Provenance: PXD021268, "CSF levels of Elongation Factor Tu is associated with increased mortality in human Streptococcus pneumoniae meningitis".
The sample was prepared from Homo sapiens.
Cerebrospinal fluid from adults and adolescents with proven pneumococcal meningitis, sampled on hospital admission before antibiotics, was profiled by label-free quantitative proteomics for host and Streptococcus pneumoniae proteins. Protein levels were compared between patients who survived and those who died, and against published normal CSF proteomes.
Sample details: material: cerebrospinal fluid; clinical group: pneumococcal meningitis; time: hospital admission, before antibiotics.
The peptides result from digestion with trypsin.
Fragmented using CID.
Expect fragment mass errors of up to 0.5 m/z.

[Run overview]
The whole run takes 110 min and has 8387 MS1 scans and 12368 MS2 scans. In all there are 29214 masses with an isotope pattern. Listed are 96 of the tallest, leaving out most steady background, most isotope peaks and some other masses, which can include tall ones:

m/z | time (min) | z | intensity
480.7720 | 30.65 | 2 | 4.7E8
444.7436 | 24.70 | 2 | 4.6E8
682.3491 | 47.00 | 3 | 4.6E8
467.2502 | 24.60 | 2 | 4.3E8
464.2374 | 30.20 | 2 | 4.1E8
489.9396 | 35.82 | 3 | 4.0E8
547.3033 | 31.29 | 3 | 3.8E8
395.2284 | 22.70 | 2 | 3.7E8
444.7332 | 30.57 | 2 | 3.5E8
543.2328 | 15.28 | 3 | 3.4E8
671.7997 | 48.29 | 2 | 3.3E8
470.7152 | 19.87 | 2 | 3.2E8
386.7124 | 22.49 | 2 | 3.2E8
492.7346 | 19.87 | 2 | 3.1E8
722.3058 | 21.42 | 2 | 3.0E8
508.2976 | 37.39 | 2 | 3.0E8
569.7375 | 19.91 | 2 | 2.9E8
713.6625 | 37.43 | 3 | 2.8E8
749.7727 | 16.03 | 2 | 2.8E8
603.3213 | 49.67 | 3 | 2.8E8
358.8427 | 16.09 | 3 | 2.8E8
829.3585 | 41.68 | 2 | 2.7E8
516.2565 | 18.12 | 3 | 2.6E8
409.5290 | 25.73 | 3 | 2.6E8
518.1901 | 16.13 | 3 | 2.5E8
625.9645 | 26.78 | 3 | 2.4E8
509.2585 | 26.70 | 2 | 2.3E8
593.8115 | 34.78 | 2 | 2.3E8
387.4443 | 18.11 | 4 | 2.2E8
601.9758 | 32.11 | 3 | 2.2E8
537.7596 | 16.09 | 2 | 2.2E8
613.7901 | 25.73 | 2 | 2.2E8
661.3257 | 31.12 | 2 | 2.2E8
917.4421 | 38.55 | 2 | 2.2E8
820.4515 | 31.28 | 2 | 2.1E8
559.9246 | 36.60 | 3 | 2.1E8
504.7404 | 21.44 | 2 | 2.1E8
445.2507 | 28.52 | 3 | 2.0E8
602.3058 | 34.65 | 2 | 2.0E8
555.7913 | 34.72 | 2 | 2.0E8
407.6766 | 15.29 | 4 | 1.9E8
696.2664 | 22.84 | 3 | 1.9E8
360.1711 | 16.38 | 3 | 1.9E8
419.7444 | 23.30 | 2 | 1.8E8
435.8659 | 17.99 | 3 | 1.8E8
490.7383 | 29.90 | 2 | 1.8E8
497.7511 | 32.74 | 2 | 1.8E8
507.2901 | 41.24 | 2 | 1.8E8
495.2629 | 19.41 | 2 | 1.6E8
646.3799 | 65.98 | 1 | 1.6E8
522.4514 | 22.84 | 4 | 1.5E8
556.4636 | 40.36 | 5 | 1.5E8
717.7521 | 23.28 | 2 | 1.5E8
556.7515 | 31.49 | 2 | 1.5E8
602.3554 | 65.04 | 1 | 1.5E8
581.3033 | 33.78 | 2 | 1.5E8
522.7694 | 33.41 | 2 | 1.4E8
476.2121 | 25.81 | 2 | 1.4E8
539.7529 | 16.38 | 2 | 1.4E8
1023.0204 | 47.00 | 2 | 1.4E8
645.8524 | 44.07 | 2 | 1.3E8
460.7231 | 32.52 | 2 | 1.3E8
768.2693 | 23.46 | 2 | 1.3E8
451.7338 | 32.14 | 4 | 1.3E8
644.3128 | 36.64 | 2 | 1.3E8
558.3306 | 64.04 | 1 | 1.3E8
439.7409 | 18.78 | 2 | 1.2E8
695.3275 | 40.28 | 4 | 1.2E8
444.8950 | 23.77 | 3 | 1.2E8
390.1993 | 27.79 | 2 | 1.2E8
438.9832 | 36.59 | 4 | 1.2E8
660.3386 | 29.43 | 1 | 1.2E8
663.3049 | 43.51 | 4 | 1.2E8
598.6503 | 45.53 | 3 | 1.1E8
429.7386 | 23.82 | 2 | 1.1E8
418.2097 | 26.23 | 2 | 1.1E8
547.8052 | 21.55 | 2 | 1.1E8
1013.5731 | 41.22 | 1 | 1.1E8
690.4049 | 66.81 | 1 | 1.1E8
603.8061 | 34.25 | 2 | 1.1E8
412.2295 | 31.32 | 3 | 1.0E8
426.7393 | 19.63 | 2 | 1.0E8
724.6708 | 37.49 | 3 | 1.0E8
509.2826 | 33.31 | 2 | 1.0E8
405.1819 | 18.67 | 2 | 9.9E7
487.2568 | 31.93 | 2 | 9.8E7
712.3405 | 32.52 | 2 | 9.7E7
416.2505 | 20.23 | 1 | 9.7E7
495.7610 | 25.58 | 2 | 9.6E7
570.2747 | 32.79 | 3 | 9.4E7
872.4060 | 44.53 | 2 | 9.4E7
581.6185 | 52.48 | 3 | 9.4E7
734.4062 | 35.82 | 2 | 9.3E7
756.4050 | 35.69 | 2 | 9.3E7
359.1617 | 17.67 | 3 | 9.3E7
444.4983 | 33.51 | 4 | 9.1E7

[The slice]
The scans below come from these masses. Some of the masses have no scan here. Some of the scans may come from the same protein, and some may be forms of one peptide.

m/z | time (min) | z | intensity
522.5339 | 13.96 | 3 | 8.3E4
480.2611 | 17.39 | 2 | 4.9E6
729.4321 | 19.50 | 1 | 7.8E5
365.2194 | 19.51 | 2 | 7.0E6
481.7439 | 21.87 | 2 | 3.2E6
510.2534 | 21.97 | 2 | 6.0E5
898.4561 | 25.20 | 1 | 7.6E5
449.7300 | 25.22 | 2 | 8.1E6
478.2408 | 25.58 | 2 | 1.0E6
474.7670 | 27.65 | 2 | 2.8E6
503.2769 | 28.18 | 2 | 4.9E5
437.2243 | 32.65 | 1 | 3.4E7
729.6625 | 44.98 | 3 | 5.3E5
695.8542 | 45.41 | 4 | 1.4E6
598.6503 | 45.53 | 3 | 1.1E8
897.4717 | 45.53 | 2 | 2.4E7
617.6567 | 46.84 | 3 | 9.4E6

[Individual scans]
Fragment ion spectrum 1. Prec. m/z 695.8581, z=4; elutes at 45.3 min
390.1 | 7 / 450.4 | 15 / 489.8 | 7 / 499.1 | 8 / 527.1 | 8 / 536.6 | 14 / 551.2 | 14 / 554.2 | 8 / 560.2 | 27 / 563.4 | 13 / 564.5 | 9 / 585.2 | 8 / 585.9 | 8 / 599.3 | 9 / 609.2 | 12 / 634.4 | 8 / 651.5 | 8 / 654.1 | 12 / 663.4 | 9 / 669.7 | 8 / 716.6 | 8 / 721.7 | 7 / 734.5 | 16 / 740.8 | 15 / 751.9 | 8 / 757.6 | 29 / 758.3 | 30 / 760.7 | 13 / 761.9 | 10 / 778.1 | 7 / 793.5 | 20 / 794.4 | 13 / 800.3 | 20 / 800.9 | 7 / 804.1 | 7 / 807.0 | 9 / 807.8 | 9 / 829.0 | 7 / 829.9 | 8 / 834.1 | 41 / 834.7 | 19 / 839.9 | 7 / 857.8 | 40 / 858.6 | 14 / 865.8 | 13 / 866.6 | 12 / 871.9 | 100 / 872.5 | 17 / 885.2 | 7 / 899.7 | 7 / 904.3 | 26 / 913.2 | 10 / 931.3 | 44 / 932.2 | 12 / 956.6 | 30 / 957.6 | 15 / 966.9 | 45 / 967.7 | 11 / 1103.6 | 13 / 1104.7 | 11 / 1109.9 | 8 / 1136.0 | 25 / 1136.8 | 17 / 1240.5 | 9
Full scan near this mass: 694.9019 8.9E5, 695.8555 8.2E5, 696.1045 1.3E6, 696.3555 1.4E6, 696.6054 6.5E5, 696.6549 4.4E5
Fragment ions:
450.4  y4
560.2  b15 3+
563.4  y5
585.2  b11 2+
634.4  b12 2+
721.7  b7
757.6  y12 2+ or y19 3+
778.1  b20 3+
793.5  y7
794.4  y7 iso1
800.3  y20 3+
807.0  y13 2+ or b21 3+
834.1  y21 3+
839.9  b15 2+
857.8  y14 2+
871.9  y22 3+
904.3  b16-H2O 2+ or y23 3+
913.2  b16 2+
931.3  y15 2+
956.6  y8
957.6  y8 iso1
966.9  y16 2+
1103.6  y9
1104.7  y9 iso1
1109.9  b19 2+
1136.0  y19 2+
Proposed sequence: APLTKPLKAFTVC[+57.0215]LHFYTELSSTR 0.99

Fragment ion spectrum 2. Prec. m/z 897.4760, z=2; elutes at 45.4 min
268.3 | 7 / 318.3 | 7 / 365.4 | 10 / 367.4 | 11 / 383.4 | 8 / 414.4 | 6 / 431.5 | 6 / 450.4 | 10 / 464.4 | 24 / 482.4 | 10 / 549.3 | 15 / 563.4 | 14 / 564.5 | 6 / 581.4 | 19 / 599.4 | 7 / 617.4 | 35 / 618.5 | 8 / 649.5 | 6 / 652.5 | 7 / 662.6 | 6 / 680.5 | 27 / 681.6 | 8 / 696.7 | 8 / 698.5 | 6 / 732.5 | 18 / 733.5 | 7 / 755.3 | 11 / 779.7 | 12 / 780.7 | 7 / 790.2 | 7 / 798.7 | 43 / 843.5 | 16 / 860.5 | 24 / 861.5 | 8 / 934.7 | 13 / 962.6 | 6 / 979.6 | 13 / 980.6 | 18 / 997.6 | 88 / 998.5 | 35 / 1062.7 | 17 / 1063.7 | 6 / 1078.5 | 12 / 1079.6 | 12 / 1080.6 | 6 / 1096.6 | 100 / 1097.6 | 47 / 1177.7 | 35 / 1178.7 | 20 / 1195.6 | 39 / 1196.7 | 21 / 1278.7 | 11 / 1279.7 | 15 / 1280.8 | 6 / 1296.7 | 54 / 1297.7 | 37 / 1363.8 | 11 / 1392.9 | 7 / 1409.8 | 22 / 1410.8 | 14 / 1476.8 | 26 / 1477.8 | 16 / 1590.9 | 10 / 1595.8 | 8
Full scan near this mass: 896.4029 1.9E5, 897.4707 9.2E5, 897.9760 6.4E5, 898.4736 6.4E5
Fragment ions:
268.3  b3-H2O
318.3  y3
367.4  b4-H2O
414.4  y4-NH3
581.4  b6-H2O
617.4  y5
618.5  y5 iso1
680.5  b7-H2O
681.6  b7-H2O iso1
698.5  b7
732.5  y6
733.5  y6 iso1
798.7  y14 2+
843.5  y7-NH3
860.5  y7
861.5  y7 iso1
934.7  b9
979.6  y8-H2O
980.6  y8-NH3
997.6  y8
998.5  y8 iso1
1062.7  b10
1063.7  b10 iso1
1078.5  y9-H2O
1096.6  y9
1097.6  y9 iso1
1177.7  b11
1195.6  y10
1196.7  y10 iso1
1278.7  y11-H2O
1279.7  y11-NH3
1280.8  y11-NH3 iso1
1296.7  y11
1297.7  y11 iso1
1363.8  b12
1392.9  y12-NH3
1409.8  y12
1410.8  y12 iso1
1476.8  b13
1477.8  b13 iso1
1590.9  b14
1595.8  y14
Proposed sequence: VVSVLTVVHQDWLNGK 0.99

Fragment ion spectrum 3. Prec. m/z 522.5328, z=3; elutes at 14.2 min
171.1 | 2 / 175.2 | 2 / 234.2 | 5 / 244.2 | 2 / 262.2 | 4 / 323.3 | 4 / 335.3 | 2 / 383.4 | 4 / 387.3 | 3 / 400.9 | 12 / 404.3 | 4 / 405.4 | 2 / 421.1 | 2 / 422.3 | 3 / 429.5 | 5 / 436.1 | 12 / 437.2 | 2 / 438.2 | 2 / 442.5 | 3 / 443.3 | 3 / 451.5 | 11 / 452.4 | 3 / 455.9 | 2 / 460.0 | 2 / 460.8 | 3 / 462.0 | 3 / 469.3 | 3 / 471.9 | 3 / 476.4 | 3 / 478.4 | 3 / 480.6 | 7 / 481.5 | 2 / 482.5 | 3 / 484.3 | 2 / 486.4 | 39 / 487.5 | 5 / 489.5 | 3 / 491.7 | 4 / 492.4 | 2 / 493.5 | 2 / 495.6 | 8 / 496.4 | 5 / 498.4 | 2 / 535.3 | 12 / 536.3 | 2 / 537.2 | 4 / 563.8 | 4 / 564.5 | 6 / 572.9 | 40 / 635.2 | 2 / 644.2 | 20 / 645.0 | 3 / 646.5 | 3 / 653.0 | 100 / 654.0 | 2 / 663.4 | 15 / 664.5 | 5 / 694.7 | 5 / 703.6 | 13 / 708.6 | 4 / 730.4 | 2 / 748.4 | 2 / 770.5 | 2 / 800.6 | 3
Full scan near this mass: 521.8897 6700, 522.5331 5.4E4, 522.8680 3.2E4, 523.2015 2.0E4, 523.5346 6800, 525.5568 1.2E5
Fragment ions:
175.2  y1
234.2  a2
262.2  b2
335.3  y2
400.9  y6 2+
422.3  b3
451.5  y7 2+
486.4  y8 2+
535.3  y4
536.3  y4 iso1
537.2  b4
572.9  y10 2+
644.2  y11-H2O 2+ or y11-NH3 2+
653.0  y11 2+
663.4  y5
664.5  y5 iso1
703.6  y12 2+
Proposed sequence: C[+57.0215]TC[+57.0215]N[+0.9840]GATHQVTC[+57.0215]R 0.95

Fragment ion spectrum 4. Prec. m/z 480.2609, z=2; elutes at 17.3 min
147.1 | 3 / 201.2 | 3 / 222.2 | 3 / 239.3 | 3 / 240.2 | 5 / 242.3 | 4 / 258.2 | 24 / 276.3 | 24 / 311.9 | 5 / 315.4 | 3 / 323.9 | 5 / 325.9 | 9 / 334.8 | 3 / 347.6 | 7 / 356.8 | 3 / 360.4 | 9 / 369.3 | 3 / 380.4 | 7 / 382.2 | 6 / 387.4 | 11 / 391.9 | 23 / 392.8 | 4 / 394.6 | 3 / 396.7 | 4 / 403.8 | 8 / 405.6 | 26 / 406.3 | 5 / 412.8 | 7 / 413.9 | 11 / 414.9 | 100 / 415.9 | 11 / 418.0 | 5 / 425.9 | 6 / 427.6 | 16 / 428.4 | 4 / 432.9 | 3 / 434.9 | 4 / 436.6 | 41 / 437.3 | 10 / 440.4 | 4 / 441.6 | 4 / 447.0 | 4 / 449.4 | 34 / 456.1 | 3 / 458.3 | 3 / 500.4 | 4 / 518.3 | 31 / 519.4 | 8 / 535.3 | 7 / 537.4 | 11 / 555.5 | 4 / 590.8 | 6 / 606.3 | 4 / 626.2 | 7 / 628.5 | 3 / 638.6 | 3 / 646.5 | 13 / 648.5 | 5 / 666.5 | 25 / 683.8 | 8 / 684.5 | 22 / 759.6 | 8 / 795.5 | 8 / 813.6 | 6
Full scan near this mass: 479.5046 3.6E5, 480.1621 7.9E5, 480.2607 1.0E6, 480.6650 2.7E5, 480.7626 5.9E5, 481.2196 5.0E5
Fragment ions:
147.1  y1
201.2  b2
258.2  y2-H2O
276.3  y2
387.4  y3-H2O
500.4  y4-H2O
518.3  y4
519.4  y4 iso1
537.4  b5-H2O
555.5  b5
628.5  y5-H2O
646.5  y5
666.5  b6-H2O
684.5  b6
759.6  y6
795.5  b7-H2O
Proposed sequence: EALKLEEK 0.90

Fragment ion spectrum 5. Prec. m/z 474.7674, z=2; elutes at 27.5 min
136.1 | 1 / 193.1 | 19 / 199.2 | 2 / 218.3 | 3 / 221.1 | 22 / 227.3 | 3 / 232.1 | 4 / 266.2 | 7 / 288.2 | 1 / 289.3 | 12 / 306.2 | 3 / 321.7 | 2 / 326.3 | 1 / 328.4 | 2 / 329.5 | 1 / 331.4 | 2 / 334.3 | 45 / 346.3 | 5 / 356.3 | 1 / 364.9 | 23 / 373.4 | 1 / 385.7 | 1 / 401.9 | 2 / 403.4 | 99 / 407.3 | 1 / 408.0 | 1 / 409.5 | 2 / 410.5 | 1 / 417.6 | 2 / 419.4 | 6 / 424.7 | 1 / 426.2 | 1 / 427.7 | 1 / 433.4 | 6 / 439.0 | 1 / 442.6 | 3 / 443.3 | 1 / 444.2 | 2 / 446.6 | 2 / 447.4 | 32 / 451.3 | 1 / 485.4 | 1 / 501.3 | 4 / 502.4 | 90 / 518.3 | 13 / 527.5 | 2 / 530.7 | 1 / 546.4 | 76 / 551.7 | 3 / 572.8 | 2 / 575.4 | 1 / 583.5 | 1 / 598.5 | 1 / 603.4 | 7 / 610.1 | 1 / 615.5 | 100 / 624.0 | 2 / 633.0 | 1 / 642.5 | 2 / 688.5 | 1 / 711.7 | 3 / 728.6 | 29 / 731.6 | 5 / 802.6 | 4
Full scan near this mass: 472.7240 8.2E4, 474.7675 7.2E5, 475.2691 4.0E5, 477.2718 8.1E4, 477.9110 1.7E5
Fragment ions:
193.1  a2
218.3  y2
221.1  b2
306.2  a3
334.3  b3
346.3  y3
364.9  y7 2+
403.4  y4
419.4  a4
446.6  y8 2+
447.4  b4
502.4  y5
546.4  b5
603.4  b6
615.5  y6
728.6  y7
731.6  b7
802.6  b8
Proposed sequence: GYILVGQAK 0.99

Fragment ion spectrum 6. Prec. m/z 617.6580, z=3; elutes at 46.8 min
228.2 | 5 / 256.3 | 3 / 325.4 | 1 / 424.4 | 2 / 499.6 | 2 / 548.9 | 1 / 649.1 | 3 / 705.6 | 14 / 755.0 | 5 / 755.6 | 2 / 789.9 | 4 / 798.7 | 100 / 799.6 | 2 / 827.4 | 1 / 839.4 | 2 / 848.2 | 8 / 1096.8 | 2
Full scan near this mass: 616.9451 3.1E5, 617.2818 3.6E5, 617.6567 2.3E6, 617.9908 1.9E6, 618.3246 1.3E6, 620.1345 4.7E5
Fragment ions:
228.2  a2
256.3  b2
649.1  y11 2+
705.6  y12 2+
755.0  y13 2+
755.6  b7
798.7  y14 2+
848.2  y15 2+
1096.8  y9
Proposed sequence: [+57.0215]-VVSVLTVVHQDWLNGK 0.35; else something unlisted 0.65

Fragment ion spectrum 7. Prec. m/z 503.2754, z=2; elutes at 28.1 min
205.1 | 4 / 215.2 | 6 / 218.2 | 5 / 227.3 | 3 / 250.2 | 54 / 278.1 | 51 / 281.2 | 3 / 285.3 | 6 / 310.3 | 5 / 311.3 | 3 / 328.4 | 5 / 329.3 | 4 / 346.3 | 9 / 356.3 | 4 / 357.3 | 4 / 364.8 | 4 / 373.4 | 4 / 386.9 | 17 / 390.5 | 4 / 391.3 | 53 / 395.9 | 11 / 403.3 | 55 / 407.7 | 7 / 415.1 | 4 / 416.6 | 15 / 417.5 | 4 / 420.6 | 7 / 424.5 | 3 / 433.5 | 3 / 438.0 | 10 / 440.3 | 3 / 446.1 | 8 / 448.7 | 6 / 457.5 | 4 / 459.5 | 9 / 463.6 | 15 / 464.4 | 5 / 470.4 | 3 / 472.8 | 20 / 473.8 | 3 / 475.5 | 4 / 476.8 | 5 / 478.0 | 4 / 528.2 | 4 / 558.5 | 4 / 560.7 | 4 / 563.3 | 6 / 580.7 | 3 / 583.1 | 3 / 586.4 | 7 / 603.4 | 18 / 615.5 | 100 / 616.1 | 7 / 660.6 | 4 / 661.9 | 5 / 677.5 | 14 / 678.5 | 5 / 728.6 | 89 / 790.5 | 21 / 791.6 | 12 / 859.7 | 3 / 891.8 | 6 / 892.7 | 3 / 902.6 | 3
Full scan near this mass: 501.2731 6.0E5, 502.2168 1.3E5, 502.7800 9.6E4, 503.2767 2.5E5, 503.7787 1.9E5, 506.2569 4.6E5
Against scan 5, this peptide measures about 57.02 Da heavier. Recurring here: scan 5's y2, y3, y4, y6 and y7. Moved by the same mass: scan 5's b2 to 278.1, b3 to 391.3, b5 to 603.4, b6 to 660.6, b8 to 859.7.
Fragment ions:
218.2  y2
250.2  a2
278.1  b2
328.4  y3-H2O
346.3  y3
391.3  b3
403.3  y4
603.4  b5
615.5  y6
660.6  b6
728.6  y7
859.7  b8
Proposed sequence: [+57.0215]-GYILVGQAK 0.85; else something unlisted 0.15

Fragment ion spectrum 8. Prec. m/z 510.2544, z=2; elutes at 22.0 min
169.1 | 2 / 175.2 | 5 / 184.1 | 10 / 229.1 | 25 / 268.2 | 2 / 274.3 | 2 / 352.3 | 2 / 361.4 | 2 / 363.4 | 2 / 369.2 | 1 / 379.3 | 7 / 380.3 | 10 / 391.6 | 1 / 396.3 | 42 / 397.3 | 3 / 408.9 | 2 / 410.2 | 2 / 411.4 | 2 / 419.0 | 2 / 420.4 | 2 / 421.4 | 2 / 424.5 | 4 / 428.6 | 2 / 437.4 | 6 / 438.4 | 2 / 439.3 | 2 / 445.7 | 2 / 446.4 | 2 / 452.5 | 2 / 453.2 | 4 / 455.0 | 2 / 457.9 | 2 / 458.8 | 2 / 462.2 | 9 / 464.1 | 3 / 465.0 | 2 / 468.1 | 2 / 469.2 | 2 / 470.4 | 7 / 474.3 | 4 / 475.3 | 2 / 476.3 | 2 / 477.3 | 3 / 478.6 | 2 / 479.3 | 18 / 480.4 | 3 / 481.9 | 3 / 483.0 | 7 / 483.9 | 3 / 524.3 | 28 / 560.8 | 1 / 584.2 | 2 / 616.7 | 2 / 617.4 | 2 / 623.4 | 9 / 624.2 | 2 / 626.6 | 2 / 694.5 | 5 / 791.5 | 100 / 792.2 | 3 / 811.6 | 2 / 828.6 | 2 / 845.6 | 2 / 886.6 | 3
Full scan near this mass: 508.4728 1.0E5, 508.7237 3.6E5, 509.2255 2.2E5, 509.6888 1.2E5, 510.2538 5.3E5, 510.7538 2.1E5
Fragment ions:
175.2  y1
229.1  b2
274.3  y2
379.3  b4-H2O
380.3  b4-NH3
396.3  y7 2+
437.4  y3
438.4  y3 iso1
479.3  b5-NH3
480.4  b5-NH3 iso1
524.3  y4
623.4  y5
694.5  y6
791.5  y7
845.6  b8
Proposed sequence: [+57.0215]-GNPAVSYVR 0.60; else something unlisted 0.40

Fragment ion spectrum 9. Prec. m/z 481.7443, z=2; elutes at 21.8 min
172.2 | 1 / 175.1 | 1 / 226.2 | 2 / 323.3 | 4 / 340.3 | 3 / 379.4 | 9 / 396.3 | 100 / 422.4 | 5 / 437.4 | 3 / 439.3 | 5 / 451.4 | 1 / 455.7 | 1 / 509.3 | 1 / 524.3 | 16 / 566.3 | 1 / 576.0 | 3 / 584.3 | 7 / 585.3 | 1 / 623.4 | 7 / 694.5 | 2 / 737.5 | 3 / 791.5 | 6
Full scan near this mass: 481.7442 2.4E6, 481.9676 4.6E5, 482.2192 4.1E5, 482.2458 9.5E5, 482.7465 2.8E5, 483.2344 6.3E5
Fragment ions:
172.2  b2
323.3  b4-NH3
340.3  b4
396.3  y7 2+
422.4  b5-NH3
437.4  y3
439.3  b5
509.3  b6-NH3
524.3  y4
623.4  y5
694.5  y6
791.5  y7
Proposed sequence: GNPAVSYVR 0.99

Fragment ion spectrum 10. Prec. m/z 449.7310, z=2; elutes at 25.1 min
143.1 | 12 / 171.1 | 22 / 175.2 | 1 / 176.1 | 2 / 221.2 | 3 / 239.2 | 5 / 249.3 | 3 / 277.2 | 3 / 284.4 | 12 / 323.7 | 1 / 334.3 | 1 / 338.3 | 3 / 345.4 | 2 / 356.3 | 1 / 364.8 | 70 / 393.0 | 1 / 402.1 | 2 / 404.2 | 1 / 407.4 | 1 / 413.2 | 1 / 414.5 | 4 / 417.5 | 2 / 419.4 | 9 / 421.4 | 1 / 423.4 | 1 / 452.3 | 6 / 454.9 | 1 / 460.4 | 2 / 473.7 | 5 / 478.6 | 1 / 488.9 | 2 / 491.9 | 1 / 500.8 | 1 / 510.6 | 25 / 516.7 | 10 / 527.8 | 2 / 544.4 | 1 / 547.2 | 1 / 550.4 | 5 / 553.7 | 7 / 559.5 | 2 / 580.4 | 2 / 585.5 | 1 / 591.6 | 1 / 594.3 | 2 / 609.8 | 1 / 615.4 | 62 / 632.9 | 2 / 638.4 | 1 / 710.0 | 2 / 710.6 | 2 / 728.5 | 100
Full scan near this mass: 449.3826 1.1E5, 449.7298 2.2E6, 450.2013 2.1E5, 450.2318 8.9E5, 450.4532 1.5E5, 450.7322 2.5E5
Fragment ions:
143.1  a2
171.1  b2
284.4  b3
338.3  y2
364.8  y5 2+
414.5  y6 2+
419.4  a4
452.3  y3
615.4  y4
728.5  y5
Proposed sequence: AVLYNYR 0.99

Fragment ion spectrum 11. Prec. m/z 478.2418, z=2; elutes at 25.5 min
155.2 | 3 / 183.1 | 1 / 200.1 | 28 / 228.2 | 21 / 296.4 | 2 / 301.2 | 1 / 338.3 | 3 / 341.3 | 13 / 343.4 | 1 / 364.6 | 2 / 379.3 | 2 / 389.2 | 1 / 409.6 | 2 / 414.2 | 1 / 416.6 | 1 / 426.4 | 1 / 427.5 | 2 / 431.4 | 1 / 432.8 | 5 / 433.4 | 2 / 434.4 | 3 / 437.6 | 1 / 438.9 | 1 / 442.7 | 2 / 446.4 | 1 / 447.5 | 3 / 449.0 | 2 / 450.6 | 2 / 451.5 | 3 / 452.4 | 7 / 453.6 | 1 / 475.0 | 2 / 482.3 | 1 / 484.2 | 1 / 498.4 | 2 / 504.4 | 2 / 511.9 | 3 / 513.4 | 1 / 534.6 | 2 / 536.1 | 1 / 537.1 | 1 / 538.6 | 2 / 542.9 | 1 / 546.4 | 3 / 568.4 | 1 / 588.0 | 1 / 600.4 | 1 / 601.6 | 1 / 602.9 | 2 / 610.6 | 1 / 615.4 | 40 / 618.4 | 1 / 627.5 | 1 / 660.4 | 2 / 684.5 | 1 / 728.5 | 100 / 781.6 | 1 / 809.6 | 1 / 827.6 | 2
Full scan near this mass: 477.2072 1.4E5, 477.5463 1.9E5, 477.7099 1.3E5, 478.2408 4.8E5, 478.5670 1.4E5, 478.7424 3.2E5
Against scan 10, the neutral mass is about 57.02 Da heavier. The peaks in common include scan 10's y2, y3, y4 and y5. Shifted by that mass: that scan's b2 to 228.2, b3 to 341.3.
Fragment ions:
200.1  a2
228.2  b2
338.3  y2
341.3  b3
434.4  y3-H2O
452.4  y3
615.4  y4
728.5  y5
Proposed sequence: [+57.0215]-AVLYNYR 0.85; else something unlisted 0.15

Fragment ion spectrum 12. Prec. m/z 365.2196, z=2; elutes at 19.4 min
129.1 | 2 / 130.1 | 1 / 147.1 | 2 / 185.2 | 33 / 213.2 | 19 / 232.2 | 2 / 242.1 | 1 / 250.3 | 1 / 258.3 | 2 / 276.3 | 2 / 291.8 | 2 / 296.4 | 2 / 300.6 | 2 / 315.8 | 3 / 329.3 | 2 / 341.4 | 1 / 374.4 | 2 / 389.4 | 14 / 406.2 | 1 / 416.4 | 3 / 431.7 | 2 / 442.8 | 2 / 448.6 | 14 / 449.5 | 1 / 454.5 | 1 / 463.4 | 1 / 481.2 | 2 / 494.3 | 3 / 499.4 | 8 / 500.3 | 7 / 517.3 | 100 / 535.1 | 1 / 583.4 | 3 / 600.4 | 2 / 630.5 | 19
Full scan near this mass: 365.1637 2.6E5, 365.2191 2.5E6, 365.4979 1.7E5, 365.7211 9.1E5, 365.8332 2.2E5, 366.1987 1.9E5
Fragment ions:
185.2  a2
213.2  b2
276.3  y2
389.4  y3
499.4  y5-H2O
517.3  y5
583.4  b6
Proposed sequence: IVAGLEK 0.95

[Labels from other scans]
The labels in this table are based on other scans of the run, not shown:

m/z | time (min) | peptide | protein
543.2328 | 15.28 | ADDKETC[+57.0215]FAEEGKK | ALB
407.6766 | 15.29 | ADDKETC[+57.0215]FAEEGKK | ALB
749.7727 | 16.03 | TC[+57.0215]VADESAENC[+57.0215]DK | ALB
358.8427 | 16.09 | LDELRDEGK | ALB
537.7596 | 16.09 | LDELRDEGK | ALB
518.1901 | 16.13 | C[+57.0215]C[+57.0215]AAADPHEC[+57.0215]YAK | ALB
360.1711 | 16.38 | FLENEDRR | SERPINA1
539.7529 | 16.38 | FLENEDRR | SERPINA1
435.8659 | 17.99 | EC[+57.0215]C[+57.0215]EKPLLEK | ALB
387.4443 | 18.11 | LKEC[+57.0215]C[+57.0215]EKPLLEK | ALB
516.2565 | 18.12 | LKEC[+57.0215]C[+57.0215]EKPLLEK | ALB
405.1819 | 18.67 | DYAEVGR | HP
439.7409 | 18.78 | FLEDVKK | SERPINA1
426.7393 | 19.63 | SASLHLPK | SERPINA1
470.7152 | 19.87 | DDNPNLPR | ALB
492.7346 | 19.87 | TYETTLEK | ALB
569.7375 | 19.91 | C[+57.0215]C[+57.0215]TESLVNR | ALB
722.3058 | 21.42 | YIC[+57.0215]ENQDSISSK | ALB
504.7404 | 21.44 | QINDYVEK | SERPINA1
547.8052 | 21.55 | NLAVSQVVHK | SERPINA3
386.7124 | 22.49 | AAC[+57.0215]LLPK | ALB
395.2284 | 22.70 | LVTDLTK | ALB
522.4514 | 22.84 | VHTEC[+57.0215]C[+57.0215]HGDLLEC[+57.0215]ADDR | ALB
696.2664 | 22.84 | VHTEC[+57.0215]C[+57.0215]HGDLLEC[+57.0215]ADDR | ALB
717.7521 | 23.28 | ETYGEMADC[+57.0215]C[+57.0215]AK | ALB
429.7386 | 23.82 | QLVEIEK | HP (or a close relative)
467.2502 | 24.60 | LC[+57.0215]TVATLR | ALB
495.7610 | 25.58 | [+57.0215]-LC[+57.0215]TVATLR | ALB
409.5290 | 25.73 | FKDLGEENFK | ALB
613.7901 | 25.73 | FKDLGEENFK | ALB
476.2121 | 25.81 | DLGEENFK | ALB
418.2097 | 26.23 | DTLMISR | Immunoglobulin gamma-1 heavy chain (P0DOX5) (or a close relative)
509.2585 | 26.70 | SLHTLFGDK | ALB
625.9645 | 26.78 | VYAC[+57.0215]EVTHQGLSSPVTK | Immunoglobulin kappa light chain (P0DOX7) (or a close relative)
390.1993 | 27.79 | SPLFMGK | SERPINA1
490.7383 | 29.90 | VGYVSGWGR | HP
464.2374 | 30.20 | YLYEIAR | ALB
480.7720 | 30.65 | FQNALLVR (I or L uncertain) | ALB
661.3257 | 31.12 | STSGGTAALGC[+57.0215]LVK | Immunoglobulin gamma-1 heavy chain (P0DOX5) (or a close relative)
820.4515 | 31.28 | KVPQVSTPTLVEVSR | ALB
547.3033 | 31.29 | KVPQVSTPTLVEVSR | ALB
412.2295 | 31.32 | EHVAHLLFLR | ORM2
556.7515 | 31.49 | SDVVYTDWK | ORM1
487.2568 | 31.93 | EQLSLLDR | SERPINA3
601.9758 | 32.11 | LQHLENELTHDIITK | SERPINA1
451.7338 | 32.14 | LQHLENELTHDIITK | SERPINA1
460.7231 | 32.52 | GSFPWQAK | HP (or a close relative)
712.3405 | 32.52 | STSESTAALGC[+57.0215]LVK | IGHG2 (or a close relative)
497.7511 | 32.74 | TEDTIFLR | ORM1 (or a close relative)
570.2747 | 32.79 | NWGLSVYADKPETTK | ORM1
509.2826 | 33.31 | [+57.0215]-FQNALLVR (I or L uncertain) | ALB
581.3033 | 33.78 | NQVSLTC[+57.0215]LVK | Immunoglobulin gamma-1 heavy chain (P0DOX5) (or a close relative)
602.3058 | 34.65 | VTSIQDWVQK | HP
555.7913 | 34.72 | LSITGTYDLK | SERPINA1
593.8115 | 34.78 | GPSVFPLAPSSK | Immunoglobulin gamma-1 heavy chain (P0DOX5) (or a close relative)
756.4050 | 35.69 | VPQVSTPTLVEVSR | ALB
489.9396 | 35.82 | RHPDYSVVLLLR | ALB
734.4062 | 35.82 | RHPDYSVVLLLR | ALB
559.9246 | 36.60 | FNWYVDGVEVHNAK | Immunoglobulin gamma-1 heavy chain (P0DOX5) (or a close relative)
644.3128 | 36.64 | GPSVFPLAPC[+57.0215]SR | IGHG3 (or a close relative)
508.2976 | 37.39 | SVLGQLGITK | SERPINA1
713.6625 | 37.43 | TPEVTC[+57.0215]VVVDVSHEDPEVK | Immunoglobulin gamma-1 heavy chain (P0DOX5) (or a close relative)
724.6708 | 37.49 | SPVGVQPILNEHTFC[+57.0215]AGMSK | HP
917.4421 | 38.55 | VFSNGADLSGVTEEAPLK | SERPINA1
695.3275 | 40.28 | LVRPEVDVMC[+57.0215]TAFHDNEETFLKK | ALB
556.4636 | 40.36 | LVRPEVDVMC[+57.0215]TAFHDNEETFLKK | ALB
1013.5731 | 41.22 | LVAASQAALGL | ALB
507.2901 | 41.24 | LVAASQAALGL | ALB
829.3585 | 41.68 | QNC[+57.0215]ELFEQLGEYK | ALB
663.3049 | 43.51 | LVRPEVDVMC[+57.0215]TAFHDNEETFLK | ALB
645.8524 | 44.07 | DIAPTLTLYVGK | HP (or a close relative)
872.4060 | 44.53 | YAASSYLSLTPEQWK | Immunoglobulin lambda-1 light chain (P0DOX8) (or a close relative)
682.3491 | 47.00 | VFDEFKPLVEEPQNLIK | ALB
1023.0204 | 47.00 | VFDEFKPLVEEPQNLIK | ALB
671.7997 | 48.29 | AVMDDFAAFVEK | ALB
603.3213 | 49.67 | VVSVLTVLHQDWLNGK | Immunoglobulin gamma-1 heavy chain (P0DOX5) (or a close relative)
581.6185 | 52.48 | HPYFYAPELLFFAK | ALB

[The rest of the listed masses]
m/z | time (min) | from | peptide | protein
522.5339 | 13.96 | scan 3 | C[+57.0215]TC[+57.0215]N[+0.9840]GATHQVTC[+57.0215]R | FCGBP
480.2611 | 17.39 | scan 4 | EALKLEEK | C3
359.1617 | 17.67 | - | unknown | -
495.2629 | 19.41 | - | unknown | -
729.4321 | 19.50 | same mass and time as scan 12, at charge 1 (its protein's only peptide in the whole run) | IVAGLEK | GRN (rests on one peptide)
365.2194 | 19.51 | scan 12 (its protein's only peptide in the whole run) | IVAGLEK | GRN (rests on one peptide)
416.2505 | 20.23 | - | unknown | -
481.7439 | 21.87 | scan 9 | GNPAVSYVR | FCGBP
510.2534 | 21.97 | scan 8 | [+57.0215]-GNPAVSYVR (uncertain) | FCGBP, if the peptide is right
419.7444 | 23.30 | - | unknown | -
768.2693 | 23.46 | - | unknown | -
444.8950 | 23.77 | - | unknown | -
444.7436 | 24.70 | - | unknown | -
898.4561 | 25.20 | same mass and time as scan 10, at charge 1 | AVLYNYR | C3
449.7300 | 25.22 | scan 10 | AVLYNYR | C3
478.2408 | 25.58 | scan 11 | [+57.0215]-AVLYNYR | C3
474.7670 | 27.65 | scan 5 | GYILVGQAK | C4BPA
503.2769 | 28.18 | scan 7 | [+57.0215]-GYILVGQAK | C4BPA
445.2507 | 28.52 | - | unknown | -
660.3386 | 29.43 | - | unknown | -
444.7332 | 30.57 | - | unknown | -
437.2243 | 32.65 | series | probably a PEG-type polymer or detergent, one of a series with steps of C2H4O | -
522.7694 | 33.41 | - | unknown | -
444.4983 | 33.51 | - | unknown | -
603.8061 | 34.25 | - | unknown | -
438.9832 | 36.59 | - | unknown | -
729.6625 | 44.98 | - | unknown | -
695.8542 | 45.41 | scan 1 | APLTKPLKAFTVC[+57.0215]LHFYTELSSTR | CRP
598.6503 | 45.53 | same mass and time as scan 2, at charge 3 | VVSVLTVVHQDWLNGK | IGHG2
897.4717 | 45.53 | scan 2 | VVSVLTVVHQDWLNGK | IGHG2
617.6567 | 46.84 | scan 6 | [+57.0215]-VVSVLTVVHQDWLNGK (only a guess) | IGHG2, if the peptide is right
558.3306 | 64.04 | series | probably a PEG-type polymer or detergent, one of a series with steps of C2H4O | -
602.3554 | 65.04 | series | probably a PEG-type polymer or detergent, one of a series with steps of C2H4O | -
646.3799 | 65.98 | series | probably a PEG-type polymer or detergent, one of a series with steps of C2H4O | -
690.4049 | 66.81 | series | probably a PEG-type polymer or detergent, one of a series with steps of C2H4O | -

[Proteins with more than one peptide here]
- Scans 3 and 9: 2 peptides of IgGFc-binding protein (FCGBP, Q9Y6R7). These scans cover residues 824-836 and 1725-1733 of its 5405 residues. Scan 8 may belong here too.
- Scans 4, 10 and 11: 2 peptides of Complement C3 (C3, P01024). These scans cover residues 849-855 and 1592-1599 of its 1663 residues.